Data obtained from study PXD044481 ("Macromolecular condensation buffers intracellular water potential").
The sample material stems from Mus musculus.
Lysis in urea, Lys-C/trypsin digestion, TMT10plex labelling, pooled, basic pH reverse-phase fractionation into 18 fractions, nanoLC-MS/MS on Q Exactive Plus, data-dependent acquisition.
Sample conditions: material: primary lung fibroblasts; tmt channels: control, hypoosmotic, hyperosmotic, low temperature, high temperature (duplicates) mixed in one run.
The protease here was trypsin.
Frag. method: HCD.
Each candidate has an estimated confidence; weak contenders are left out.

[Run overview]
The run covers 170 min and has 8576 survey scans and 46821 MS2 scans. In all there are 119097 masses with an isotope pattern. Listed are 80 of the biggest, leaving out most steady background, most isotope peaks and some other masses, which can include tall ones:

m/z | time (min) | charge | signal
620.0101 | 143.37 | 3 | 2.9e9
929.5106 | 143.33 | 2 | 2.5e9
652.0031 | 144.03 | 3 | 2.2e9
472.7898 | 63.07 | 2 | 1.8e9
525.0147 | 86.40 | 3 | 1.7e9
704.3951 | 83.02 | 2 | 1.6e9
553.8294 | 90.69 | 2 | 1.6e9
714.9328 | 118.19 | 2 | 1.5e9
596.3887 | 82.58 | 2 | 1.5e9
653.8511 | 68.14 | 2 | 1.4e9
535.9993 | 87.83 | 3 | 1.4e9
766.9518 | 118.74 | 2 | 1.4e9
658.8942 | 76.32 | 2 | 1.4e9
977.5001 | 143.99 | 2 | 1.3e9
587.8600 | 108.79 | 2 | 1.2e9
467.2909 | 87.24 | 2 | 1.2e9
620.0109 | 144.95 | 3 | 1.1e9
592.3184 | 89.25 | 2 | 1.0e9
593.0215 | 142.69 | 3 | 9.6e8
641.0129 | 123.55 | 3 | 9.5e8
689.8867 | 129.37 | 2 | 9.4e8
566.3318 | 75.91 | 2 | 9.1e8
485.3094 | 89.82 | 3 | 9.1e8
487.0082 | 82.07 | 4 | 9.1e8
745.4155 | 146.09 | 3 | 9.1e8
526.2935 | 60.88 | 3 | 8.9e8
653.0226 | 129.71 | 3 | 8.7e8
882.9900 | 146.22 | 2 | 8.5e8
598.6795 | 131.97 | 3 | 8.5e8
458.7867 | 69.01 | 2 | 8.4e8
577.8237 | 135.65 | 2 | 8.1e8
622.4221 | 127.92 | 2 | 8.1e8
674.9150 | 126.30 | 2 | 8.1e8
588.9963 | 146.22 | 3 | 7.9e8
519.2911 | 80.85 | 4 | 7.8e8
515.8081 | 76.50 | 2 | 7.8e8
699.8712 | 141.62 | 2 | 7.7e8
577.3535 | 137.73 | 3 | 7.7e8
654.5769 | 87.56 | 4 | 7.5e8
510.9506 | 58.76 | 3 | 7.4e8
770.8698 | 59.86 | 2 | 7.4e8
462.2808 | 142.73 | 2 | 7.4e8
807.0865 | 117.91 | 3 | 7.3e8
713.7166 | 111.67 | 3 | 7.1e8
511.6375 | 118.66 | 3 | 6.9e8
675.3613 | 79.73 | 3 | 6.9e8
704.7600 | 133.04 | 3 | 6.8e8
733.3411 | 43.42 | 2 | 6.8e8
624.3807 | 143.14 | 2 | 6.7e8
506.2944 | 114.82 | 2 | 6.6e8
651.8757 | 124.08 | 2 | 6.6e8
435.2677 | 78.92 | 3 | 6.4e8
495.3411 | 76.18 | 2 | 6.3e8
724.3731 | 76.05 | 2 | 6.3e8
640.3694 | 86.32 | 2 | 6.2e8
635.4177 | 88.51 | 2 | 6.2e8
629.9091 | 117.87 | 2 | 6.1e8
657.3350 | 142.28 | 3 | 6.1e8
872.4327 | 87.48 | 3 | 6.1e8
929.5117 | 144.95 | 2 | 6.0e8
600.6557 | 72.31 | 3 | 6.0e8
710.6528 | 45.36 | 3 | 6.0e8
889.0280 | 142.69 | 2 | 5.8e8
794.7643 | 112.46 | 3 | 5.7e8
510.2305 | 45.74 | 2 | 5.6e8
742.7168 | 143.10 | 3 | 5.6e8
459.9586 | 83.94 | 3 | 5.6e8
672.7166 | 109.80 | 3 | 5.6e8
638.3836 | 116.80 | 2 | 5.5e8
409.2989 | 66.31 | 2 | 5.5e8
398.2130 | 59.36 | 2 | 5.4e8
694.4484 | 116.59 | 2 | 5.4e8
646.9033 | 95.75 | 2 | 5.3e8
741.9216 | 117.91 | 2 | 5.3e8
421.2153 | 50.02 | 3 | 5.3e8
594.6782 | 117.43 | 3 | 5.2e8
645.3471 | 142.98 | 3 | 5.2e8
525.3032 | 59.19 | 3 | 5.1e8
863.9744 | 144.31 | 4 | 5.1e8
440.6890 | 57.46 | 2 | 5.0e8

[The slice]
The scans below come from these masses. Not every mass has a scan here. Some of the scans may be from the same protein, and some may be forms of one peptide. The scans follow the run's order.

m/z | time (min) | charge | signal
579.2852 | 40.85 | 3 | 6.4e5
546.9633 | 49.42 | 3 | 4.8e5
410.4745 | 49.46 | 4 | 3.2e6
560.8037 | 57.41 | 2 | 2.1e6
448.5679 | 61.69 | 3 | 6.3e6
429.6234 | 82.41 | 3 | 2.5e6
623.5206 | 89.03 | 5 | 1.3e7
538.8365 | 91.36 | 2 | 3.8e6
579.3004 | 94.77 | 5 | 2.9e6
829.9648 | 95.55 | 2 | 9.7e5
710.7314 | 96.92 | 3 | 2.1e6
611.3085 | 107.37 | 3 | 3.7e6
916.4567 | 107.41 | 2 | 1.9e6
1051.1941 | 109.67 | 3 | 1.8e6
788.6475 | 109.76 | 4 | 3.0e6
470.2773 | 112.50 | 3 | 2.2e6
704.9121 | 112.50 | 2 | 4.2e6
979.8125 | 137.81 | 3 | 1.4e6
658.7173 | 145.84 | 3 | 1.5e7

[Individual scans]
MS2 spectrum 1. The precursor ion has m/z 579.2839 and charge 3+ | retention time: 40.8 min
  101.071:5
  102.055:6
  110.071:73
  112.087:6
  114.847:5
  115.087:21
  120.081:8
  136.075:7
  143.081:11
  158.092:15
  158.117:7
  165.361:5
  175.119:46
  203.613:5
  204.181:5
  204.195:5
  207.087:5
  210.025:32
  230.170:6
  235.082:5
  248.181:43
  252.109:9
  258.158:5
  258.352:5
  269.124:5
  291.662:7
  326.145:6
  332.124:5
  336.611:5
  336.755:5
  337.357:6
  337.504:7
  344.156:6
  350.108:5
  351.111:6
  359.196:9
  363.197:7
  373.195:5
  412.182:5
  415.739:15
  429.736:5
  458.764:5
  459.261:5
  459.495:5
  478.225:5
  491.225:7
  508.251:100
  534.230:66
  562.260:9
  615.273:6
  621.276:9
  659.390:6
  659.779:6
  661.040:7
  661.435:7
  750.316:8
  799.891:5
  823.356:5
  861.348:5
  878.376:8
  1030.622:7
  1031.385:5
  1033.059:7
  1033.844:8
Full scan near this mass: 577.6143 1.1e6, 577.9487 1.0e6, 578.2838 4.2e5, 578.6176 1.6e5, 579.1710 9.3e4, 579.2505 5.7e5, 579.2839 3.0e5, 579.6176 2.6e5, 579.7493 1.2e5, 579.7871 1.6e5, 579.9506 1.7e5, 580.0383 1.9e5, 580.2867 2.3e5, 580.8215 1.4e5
Putative peptide: (tmt)-HNTYLQEC(cam)TGQR, 99%
Peak assignments:
110.071 → imm H
175.119 → y1
158.092 → y1-17
621.276 → y5
878.376 → y7
750.316 → y6
136.075 → imm Y
291.662 → b3(2+)
230.170 → whole tag
102.055 → imm E
112.087 → imm R-17
373.195 → b4(2+)
429.736 → b5(2+)
101.071 → imm Q
861.348 → y7-17

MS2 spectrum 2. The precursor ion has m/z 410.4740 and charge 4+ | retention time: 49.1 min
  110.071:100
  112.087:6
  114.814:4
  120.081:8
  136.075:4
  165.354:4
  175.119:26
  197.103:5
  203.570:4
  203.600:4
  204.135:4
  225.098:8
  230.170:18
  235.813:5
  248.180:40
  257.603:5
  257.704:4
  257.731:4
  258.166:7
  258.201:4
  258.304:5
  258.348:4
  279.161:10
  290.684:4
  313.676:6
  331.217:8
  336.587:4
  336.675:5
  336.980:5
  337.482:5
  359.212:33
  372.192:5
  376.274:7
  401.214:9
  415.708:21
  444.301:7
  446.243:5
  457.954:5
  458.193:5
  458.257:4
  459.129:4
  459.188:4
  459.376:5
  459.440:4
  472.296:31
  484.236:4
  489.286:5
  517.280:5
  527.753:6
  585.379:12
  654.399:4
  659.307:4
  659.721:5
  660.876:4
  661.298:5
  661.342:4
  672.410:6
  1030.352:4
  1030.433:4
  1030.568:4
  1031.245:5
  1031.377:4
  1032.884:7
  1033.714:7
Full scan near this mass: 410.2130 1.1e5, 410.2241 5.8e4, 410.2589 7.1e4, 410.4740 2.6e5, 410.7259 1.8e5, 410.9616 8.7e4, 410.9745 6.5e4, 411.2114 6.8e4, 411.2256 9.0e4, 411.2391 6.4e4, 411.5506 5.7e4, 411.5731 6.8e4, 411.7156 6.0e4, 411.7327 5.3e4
Putative peptide: (tmt)-ELLSHSADRPER, 99%
Peak assignments:
110.071 → imm H
359.212 → b1
472.296 → b2
175.119 → y1
415.708 → y7(2+)
230.170 → whole tag
585.379 → b3
279.161 → y4(2+)
401.214 → y3
225.098 → int(SH)
331.217 → a1
444.301 → a2
672.410 → b4
527.753 → y9(2+)
112.087 → imm R-17
197.103 → int(SH-28)
336.675 → y5(2+)
372.192 → y6(2+)
484.236 → y8(2+)
654.399 → b4-18

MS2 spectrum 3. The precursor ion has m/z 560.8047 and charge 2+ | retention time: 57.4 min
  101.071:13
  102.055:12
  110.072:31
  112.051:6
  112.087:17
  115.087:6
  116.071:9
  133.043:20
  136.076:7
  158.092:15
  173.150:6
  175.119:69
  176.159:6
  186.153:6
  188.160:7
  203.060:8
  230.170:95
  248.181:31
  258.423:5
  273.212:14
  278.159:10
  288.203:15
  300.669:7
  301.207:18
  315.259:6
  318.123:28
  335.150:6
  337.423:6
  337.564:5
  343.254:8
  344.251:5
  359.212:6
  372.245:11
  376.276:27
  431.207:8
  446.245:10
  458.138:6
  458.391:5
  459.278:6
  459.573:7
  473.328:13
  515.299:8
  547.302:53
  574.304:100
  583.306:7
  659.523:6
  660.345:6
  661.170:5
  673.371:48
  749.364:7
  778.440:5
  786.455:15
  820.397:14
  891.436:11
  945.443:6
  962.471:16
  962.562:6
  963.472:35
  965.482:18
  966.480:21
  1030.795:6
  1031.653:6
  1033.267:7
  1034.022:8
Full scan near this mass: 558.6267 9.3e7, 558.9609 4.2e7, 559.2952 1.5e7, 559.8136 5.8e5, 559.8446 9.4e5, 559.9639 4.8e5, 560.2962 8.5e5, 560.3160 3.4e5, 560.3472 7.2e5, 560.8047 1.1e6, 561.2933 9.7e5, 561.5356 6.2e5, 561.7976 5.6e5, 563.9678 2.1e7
Putative peptide: (tmt)-AASDVLC(cam)R, 99%
Peak assignments:
574.304 → b4
230.170 → whole tag
175.119 → y1
547.302 → y4
673.371 → b5
318.123 → y2-17
133.043 → imm C(cam)
301.207 → b1
112.087 → imm R-17
158.092 → y1-17
786.455 → b6
820.397 → y7
273.212 → a1
372.245 → b2
431.207 → y3-17
749.364 → y6
459.278 → b3
335.150 → y2
344.251 → a2

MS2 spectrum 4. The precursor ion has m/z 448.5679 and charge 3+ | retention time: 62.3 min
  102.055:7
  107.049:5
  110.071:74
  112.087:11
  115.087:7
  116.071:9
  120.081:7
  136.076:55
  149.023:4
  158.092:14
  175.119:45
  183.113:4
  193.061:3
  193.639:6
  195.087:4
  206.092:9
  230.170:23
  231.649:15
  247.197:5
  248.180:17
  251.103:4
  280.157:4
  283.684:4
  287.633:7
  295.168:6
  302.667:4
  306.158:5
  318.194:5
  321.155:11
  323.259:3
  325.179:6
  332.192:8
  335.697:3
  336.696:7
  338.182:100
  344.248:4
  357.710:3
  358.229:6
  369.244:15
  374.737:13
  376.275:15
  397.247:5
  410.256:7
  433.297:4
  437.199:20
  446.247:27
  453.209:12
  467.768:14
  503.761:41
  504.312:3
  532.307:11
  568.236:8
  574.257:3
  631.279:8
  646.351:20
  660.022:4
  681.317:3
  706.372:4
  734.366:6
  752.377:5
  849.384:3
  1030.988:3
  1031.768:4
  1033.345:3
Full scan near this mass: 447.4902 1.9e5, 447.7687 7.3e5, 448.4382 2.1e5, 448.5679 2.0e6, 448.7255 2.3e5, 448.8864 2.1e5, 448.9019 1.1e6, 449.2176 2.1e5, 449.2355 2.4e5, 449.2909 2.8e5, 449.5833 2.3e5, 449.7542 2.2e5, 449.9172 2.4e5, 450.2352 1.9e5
Putative peptide: (tmt)-RYNLDDYR, 99%
Peak assignments:
338.182 → y2
136.076 → imm Y
175.119 → y1
503.761 → b6(2+)
446.247 → b5(2+)
230.170 → whole tag
646.351 → b3-17
158.092 → y1-17
453.209 → y3
532.307 → b2-17
321.155 → y2-17
112.087 → imm R-17
332.192 → b3(2+)
568.236 → y4
193.639 → b1(2+)
681.317 → y5

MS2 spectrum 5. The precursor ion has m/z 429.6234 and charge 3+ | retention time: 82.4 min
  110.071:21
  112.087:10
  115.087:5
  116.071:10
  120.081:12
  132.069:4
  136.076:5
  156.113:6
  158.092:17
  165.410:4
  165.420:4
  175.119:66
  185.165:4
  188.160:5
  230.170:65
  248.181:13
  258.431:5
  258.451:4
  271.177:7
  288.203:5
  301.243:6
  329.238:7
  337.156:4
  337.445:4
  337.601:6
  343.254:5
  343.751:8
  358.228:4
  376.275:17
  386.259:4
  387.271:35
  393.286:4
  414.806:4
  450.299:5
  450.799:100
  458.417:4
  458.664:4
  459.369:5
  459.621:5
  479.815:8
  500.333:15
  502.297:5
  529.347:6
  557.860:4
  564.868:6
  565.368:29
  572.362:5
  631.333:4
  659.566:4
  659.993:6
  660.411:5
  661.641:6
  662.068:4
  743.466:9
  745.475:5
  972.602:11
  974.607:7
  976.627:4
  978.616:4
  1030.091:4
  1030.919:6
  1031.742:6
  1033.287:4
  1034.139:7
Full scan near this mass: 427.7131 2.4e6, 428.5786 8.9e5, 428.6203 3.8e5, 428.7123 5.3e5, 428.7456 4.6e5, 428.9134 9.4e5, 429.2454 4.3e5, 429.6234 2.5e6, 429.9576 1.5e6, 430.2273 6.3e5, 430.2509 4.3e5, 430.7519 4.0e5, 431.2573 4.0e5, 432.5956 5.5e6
Putative peptide: (tmt)-VK(tmt)VDVLR, 99%
Peak assignments:
450.799 → b4(2+)
175.119 → y1
230.170 → whole tag
387.271 → y3
158.092 → y1-17
500.333 → b5(2+)
112.087 → imm R-17
343.751 → b2(2+)
479.815 → y6(2+)
271.177 → y2-17
329.238 → b1
301.243 → a1
572.362 → int(K(tmt)VD)
502.297 → y4
288.203 → y2
393.286 → b3(2+)

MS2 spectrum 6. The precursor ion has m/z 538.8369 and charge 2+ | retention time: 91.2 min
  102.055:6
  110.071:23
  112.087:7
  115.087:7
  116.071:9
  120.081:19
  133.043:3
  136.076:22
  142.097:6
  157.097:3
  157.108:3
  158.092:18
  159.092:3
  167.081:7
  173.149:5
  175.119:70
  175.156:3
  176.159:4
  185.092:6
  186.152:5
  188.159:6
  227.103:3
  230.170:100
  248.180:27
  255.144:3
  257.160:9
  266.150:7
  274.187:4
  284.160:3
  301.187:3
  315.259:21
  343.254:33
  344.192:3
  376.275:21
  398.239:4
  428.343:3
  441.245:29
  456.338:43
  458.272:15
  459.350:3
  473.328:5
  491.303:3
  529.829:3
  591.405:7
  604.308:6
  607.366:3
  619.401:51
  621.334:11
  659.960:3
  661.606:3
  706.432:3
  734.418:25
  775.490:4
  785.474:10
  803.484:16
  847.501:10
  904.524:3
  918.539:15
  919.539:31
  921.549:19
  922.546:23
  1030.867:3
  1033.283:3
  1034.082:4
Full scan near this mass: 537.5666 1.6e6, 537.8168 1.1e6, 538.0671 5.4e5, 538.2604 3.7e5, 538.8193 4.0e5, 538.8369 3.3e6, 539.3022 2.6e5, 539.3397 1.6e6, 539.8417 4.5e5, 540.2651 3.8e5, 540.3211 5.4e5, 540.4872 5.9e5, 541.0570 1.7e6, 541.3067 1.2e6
Putative peptide: (tmt)-ILYPSVR, 98%
Peak assignments:
230.170 → whole tag
175.119 → y1
619.401 → b3
456.338 → b2
343.254 → b1
441.245 → y4-17
734.418 → y6
136.076 → imm Y
315.259 → a1
158.092 → y1-17
803.484 → b5
458.272 → y4
621.334 → y5
785.474 → b5-18
257.160 → y2-17
112.087 → imm R-17
167.081 → int(PS-18)
266.150 → int(PSV-18)
591.405 → a3
185.092 → int(PS)
604.308 → y5-17
274.187 → y2
775.490 → a5
157.108 → y1-18
157.097 → int(PS-28)
529.829 → p-18(2+)
428.343 → a2
284.160 → int(PSV)
344.192 → y3-17

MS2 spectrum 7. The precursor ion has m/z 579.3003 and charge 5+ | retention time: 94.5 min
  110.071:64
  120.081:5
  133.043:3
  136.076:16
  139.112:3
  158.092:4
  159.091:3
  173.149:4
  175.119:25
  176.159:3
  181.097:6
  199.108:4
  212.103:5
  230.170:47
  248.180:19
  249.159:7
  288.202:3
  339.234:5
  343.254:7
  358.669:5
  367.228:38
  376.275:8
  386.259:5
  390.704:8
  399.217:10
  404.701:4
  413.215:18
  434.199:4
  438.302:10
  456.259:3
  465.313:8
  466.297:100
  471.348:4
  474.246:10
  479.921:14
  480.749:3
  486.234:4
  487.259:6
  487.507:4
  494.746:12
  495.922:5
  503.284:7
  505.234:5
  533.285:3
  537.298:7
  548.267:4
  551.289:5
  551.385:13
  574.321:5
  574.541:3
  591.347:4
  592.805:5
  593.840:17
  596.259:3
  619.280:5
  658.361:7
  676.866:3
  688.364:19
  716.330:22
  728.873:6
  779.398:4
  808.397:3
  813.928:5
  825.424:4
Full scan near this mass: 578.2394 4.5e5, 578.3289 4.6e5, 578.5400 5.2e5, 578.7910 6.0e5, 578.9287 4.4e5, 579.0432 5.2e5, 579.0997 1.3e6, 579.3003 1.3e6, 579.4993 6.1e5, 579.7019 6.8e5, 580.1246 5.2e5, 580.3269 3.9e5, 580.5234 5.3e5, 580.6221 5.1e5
Putative peptide: (tmt)-IC(cam)ANHYITPM(ox)MELK(tmt)PNAGSDR, 55%; (tmt)-IC(cam)ANHYITPMM(ox)ELK(tmt)PNAGSDR, 35%
Localization is not certain.
Peak assignments (best match):
110.071 → imm H
230.170 → whole tag
175.119 → y1
716.330 → y7
688.364 → b4
413.215 → b5(2+)
593.840 → y9(2+)
136.076 → imm Y
494.746 → b6(2+)
537.298 → y8(2+)
503.284 → b2
658.361 → y10(2+)
343.254 → b1
181.097 → int(TP-18)
592.805 → b8-18(2+)
551.289 → b7(2+)
574.321 → b3
358.669 → y7(2+)
505.234 → y5
619.280 → y6
212.103 → int(PN)
434.199 → y4
486.234 → b6-17(2+)
404.701 → b5-17(2+)
158.092 → y1-17
199.108 → int(TP)
471.348 → int(LK(tmt))
825.424 → b5
133.043 → imm C(cam)
808.397 → b5-17

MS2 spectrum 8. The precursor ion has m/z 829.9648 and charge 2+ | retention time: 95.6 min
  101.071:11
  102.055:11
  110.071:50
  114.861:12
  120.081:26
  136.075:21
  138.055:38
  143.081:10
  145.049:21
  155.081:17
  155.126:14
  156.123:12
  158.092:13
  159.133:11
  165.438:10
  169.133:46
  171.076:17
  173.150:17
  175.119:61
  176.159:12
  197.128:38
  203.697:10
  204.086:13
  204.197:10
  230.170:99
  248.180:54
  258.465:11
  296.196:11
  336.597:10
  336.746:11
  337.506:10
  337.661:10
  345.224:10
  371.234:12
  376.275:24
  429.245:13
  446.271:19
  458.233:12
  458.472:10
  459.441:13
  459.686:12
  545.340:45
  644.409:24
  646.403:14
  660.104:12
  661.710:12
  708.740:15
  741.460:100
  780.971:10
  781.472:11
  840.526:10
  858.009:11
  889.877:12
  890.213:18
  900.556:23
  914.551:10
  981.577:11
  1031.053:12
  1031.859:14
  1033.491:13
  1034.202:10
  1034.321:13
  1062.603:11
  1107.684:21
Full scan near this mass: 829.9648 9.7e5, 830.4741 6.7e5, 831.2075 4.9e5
Putative peptide: none found

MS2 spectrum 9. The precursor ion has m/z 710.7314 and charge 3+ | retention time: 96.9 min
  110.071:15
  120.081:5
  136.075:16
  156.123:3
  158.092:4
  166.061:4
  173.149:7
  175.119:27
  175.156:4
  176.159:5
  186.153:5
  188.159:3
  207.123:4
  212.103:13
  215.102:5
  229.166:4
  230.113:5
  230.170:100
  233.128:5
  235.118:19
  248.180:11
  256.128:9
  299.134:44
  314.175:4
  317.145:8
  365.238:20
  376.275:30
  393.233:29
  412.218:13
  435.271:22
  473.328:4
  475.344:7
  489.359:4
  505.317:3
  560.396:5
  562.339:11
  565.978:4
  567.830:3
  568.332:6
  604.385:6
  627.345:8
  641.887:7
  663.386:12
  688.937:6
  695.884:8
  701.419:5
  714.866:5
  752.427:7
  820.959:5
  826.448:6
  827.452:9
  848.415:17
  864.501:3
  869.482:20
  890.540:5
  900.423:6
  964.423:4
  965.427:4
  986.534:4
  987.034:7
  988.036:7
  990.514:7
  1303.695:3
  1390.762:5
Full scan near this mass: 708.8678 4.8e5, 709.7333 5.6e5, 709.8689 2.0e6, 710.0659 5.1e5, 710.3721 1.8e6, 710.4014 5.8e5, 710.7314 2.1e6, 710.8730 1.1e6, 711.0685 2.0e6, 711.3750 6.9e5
Putative peptide: (tmt)-YPHLGQK(tmt)PGGSDFLR, 99%
Peak assignments:
230.170 → whole tag
299.134 → int(PGGS)
393.233 → b1
175.119 → y1
435.271 → y3
869.482 → y14(2+)
365.238 → a1
136.075 → imm Y
110.071 → imm H
212.103 → int(PGG)
627.345 → b3
695.884 → y11(2+)
752.427 → y12(2+)
641.887 → b7(2+)
120.081 → imm F
820.959 → y13(2+)
1390.762 → y11
890.540 → int(PHLGQK(tmt))
314.175 → b3(2+)
158.092 → y1-17

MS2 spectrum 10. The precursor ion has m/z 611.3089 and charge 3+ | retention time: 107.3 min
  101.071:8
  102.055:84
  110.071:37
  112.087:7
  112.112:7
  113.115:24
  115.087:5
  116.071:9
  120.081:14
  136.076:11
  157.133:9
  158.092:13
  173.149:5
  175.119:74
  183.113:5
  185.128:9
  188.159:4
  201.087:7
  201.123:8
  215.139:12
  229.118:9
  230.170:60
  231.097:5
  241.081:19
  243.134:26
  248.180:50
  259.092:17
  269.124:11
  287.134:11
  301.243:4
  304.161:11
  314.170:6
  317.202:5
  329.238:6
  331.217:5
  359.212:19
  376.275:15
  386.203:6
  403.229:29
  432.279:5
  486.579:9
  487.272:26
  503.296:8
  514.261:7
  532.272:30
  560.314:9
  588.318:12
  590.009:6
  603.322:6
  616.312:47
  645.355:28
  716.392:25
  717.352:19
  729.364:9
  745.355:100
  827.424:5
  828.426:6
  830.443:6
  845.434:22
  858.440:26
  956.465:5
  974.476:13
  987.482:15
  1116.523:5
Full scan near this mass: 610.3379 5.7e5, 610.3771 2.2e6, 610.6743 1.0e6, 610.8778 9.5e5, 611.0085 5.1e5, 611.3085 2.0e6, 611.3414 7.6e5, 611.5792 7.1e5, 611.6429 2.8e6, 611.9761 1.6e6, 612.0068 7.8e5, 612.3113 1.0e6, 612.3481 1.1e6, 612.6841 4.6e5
Putative peptide: (tmt)-EQEELEEALEVER, 99%
Peak assignments:
745.355 → b4
102.055 → imm E
175.119 → y1
230.170 → whole tag
616.312 → b3
532.272 → y4
403.229 → y3
645.355 → y5
858.440 → b5
243.134 → int(EL)
487.272 → b2
716.392 → y6
845.434 → y7
241.081 → int(EE-18)
359.212 → b1
259.092 → int(EE)
987.482 → b6
158.092 → y1-17
974.476 → y8
588.318 → a3
215.139 → int(EL-28)
304.161 → y2
287.134 → y2-17
157.133 → int(AL-28)
229.118 → int(EV)
185.128 → int(AL)
201.123 → int(EV-28)
101.071 → imm Q
201.087 → int(EA)
112.087 → imm R-17
514.261 → y4-18
386.203 → y3-17
830.443 → a5
314.170 → int(EAL)
331.217 → a1
827.424 → y7-18
1116.523 → b7
956.465 → y8-18
231.097 → int(EE-28)

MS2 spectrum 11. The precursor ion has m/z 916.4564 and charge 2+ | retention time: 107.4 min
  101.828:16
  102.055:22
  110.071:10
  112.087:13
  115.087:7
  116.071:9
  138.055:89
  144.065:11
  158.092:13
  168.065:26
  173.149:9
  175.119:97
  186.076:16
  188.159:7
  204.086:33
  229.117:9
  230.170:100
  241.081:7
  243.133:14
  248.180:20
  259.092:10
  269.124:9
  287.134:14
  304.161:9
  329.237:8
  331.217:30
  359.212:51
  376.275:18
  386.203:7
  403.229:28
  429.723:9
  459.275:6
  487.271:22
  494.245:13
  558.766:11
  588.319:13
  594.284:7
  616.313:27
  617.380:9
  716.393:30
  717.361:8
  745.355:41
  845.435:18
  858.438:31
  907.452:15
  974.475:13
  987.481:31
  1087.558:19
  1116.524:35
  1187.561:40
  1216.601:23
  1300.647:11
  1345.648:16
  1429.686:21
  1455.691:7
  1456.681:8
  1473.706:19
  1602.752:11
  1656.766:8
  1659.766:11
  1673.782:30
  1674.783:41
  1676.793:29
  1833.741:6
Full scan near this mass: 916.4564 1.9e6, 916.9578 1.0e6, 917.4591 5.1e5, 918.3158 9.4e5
The same neutral mass as scan 10, at another charge and at about the same time. The peaks in common include scan 10's b6, b7, y1, y2, y3, y6, y7 and y8.
Putative peptide: (tmt)-EQEELEEALEVER, 99%
Peak assignments:
230.170 → whole tag
175.119 → y1
359.212 → b1
745.355 → b4
1187.561 → b8
1116.524 → b7
858.438 → b5
987.481 → b6
331.217 → a1
716.393 → y6
403.229 → y3
616.313 → b3
1216.601 → y10
487.271 → b2
102.055 → imm E
1429.686 → b10
1473.706 → y12
1087.558 → y9
845.435 → y7
1345.648 → y11
907.452 → p-18(2+)
287.134 → y2-17
243.133 → int(EL)
158.092 → y1-17
974.475 → y8
112.087 → imm R-17
588.319 → a3
1300.647 → b9
259.092 → int(EE)
229.117 → int(EV)
304.161 → y2
717.361 → a4
1456.681 → y12-17
1455.691 → y12-18
241.081 → int(EE-18)
386.203 → y3-17
459.275 → a2

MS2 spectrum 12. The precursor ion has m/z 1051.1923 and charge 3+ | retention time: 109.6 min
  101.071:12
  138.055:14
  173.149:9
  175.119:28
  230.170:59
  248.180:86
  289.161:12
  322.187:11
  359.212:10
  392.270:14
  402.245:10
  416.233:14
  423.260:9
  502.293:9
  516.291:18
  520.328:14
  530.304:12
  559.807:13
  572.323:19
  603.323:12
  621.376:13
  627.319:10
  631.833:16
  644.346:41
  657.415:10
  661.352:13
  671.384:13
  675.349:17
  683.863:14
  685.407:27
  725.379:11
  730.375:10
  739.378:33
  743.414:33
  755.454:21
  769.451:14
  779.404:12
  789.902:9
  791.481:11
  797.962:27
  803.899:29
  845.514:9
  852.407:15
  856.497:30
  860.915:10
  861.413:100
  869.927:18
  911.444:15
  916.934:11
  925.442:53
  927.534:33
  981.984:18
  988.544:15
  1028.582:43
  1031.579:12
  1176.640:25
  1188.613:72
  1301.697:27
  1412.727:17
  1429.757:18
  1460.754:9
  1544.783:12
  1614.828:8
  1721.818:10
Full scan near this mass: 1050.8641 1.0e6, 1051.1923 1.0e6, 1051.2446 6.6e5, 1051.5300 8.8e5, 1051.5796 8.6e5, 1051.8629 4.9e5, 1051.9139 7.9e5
Putative peptide: (tmt)-EK(tmt)EGESSGSQEDQLC(cam)TALVNQLNR as its M+1 isotope, 99%
Peak assignments:
861.413 → b12(2+)
1188.613 → y10
230.170 → whole tag
925.442 → b13(2+)
1028.582 → y9
644.346 → y5
739.378 → b10(2+)
743.414 → y6
927.534 → y8
856.497 → y7
803.899 → b11(2+)
175.119 → y1
1301.697 → y11
1429.757 → y12
981.984 → b14(2+)
516.291 → b5(2+)
675.349 → b9(2+)
1412.727 → y12-17
631.833 → b8(2+)
852.407 → b12-18(2+)
559.807 → b6(2+)
289.161 → y2
101.071 → imm Q
603.323 → b7(2+)
530.304 → y4
1031.579 → b5
1544.783 → y13
916.934 → b13-17(2+)
1721.818 → b12
730.375 → b10-18(2+)
402.245 → y3
627.319 → y5-17
359.212 → b1
423.260 → b3(2+)
845.514 → b3

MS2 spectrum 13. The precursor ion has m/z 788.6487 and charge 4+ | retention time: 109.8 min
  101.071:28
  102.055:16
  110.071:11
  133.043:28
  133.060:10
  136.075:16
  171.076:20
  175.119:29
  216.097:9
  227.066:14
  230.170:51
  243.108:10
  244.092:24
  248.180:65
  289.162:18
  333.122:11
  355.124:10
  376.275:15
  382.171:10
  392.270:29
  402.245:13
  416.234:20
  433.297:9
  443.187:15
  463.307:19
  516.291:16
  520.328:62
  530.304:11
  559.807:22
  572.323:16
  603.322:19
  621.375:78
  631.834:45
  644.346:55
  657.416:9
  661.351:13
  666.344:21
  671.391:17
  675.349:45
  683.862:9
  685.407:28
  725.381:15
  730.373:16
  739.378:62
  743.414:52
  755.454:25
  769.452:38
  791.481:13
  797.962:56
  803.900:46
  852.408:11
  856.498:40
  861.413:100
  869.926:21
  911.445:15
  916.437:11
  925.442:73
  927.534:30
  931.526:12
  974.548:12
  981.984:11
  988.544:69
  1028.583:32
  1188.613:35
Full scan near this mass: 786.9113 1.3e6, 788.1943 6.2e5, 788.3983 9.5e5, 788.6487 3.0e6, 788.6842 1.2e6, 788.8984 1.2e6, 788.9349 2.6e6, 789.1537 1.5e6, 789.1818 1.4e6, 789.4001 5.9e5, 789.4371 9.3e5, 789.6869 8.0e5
Putative peptide: (tmt)-EK(tmt)EGESSGSQEDQLC(cam)TALVNQLNR as its M+1 isotope, 98%
Peak assignments:
861.413 → b12(2+)
925.442 → b13(2+)
739.378 → b10(2+)
644.346 → y5
743.414 → y6
230.170 → whole tag
803.900 → b11(2+)
631.834 → b8(2+)
675.349 → b9(2+)
856.498 → y7
1188.613 → y10
1028.583 → y9
927.534 → y8
175.119 → y1
133.043 → imm C(cam)
101.071 → imm Q
244.092 → int(DQ)
559.807 → b6(2+)
666.344 → b9-18(2+)
603.322 → b7(2+)
289.162 → y2
730.373 → b10-18(2+)
516.291 → b5(2+)
102.055 → imm E
402.245 → y3
852.408 → b12-18(2+)
333.122 → int(C(cam)TA)
981.984 → b14(2+)
916.437 → b13-18(2+)
530.304 → y4
243.108 → int(NQ)
216.097 → int(SQ)

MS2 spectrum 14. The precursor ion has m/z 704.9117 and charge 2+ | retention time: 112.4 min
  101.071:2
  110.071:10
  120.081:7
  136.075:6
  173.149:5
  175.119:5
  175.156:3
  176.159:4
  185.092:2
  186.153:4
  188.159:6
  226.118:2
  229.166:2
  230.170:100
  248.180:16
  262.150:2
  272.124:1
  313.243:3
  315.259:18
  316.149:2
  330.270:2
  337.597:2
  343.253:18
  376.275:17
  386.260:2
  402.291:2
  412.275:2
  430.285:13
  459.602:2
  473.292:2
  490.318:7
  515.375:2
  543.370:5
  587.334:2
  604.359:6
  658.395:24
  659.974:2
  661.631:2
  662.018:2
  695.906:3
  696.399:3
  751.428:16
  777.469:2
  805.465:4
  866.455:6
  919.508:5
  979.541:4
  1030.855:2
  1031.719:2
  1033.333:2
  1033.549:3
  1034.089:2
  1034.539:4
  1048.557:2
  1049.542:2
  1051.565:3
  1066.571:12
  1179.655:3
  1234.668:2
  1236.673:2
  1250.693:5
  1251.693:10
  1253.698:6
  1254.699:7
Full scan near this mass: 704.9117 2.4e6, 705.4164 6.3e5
Putative peptide: (tmt)-ISLDFNNK(tmt), 99%
Peak assignments:
230.170 → whole tag
658.395 → b4
315.259 → a1
343.253 → b1
376.275 → y1
751.428 → y4
430.285 → b2
1066.571 → y7
120.081 → imm F
490.318 → y2
604.359 → y3
866.455 → y5
919.508 → b6
543.370 → b3
805.465 → b5
979.541 → y6
696.399 → p-17(2+)
1033.549 → b7
695.906 → p-18(2+)
316.149 → int(SLD)
515.375 → a3
473.292 → y2-17
1049.542 → y7-17
587.334 → y3-17
777.469 → a5
412.275 → b2-18
1048.557 → y7-18
402.291 → a2

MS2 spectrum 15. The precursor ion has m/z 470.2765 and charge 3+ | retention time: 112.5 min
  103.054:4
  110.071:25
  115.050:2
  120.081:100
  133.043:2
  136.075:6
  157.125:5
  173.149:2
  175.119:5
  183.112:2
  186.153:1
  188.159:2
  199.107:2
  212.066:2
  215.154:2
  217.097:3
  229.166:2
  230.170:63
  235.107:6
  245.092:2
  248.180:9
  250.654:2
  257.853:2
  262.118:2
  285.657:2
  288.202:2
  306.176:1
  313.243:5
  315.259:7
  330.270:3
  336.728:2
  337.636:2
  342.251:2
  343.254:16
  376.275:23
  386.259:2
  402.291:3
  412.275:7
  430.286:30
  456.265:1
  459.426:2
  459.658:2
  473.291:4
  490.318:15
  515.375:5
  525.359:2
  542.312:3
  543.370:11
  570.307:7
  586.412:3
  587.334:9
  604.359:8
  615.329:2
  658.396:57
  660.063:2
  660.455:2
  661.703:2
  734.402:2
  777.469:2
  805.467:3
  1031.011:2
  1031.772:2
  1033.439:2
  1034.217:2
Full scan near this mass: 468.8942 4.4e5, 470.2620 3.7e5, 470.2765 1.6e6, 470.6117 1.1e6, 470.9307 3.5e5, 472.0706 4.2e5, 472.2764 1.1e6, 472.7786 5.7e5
Same neutral mass as scan 14, in a different charge state and at about the same time. Shared peaks include that scan's b1, b2, b3, b4, b5, y1, y2 and y3.
Putative peptide: (tmt)-ISLDFNNK(tmt), 99%
Peak assignments:
120.081 → imm F
230.170 → whole tag
658.396 → b4
430.286 → b2
376.275 → y1
343.254 → b1
490.318 → y2
543.370 → b3
587.334 → y3-17
604.359 → y3
412.275 → b2-18
315.259 → a1
515.375 → a3
473.291 → y2-17
402.291 → a2
805.467 → b5
525.359 → b3-18
262.118 → int(FN)
777.469 → a5
734.402 → y4-17

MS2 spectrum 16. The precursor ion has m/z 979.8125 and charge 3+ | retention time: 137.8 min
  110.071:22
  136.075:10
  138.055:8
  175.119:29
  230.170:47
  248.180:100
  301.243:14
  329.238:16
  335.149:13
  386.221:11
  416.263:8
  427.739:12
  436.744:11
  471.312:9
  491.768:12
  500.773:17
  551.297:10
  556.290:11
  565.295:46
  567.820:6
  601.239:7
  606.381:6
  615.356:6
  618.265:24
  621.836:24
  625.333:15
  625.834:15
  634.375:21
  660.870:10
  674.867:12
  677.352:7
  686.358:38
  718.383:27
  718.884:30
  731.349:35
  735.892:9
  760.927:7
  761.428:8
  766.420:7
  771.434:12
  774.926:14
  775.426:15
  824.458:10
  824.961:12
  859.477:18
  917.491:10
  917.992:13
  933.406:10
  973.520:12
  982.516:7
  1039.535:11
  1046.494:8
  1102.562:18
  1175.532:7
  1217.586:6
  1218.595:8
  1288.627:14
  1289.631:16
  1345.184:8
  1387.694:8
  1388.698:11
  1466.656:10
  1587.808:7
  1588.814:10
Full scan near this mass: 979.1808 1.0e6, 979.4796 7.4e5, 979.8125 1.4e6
Putative peptide: (tmt)-ALGYHTQELEVYQELSDLPGEC(cam)R as its M+1 isotope, 99%
Peak assignments:
230.170 → whole tag
565.295 → b8(2+)
686.358 → b10(2+)
731.349 → y6
175.119 → y1
621.836 → b9(2+)
618.265 → y5
110.071 → imm H
634.375 → b4
500.773 → b7(2+)
335.149 → y2
491.768 → b7-18(2+)
771.434 → b5
427.739 → b6-18(2+)
436.744 → b6(2+)
556.290 → b8-18(2+)
386.221 → b5(2+)
1466.656 → y12
136.075 → imm Y
933.406 → y8
735.892 → b11(2+)
471.312 → b3
1046.494 → y9
601.239 → y5-17
677.352 → b10-18(2+)
1175.532 → y10
606.381 → a4

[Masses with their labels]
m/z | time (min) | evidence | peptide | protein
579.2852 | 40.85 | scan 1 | (tmt)-HNTYLQEC(cam)TGQR | Ubr4
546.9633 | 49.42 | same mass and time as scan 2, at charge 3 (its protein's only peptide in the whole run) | (tmt)-ELLSHSADRPER | Vav2 (rests on one peptide)
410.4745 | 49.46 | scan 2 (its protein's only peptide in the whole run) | (tmt)-ELLSHSADRPER | Vav2 (rests on one peptide)
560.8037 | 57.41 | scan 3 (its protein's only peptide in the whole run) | (tmt)-AASDVLC(cam)R | Tnip2 (rests on one peptide)
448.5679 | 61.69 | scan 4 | (tmt)-RYNLDDYR | Ubr4
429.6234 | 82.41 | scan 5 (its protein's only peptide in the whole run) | (tmt)-VK(tmt)VDVLR | Akap1 (rests on one peptide)
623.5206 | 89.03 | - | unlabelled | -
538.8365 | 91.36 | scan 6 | (tmt)-ILYPSVR | Dgkd
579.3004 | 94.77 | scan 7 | (tmt)-IC(cam)ANHYITPM(ox)MELK(tmt)PNAGSDR (site uncertain) | Ranbp1
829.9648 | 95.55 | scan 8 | unlabelled | -
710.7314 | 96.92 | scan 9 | (tmt)-YPHLGQK(tmt)PGGSDFLR | Arpp19
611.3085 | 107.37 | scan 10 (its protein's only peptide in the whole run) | (tmt)-EQEELEEALEVER | Mnat1 (rests on one peptide)
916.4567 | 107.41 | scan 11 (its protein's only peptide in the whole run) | (tmt)-EQEELEEALEVER | Mnat1 (rests on one peptide)
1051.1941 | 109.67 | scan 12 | (tmt)-EK(tmt)EGESSGSQEDQLC(cam)TALVNQLNR as its M+1 isotope | Ubr4
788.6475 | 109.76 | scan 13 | (tmt)-EK(tmt)EGESSGSQEDQLC(cam)TALVNQLNR as its M+1 isotope | Ubr4
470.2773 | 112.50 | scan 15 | (tmt)-ISLDFNNK(tmt) | Dgkd
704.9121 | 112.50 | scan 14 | (tmt)-ISLDFNNK(tmt) | Dgkd
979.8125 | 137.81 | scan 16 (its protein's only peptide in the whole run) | (tmt)-ALGYHTQELEVYQELSDLPGEC(cam)R as its M+1 isotope | Ttc28 (rests on one peptide)
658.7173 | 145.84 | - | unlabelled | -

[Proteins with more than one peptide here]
- Scans 1, 4, 12 and 13: 3 peptides of E3 ubiquitin-protein ligase UBR4 (Ubr4, A2AN08). These scans cover residues 3375-3398, 4316-4323 and 4936-4947 of its 5180 residues.
- Scans 6, 14 and 15: 2 peptides of Diacylglycerol kinase delta (Dgkd, E9PUQ8). These scans cover residues 721-727 and 778-785 of its 1220 residues.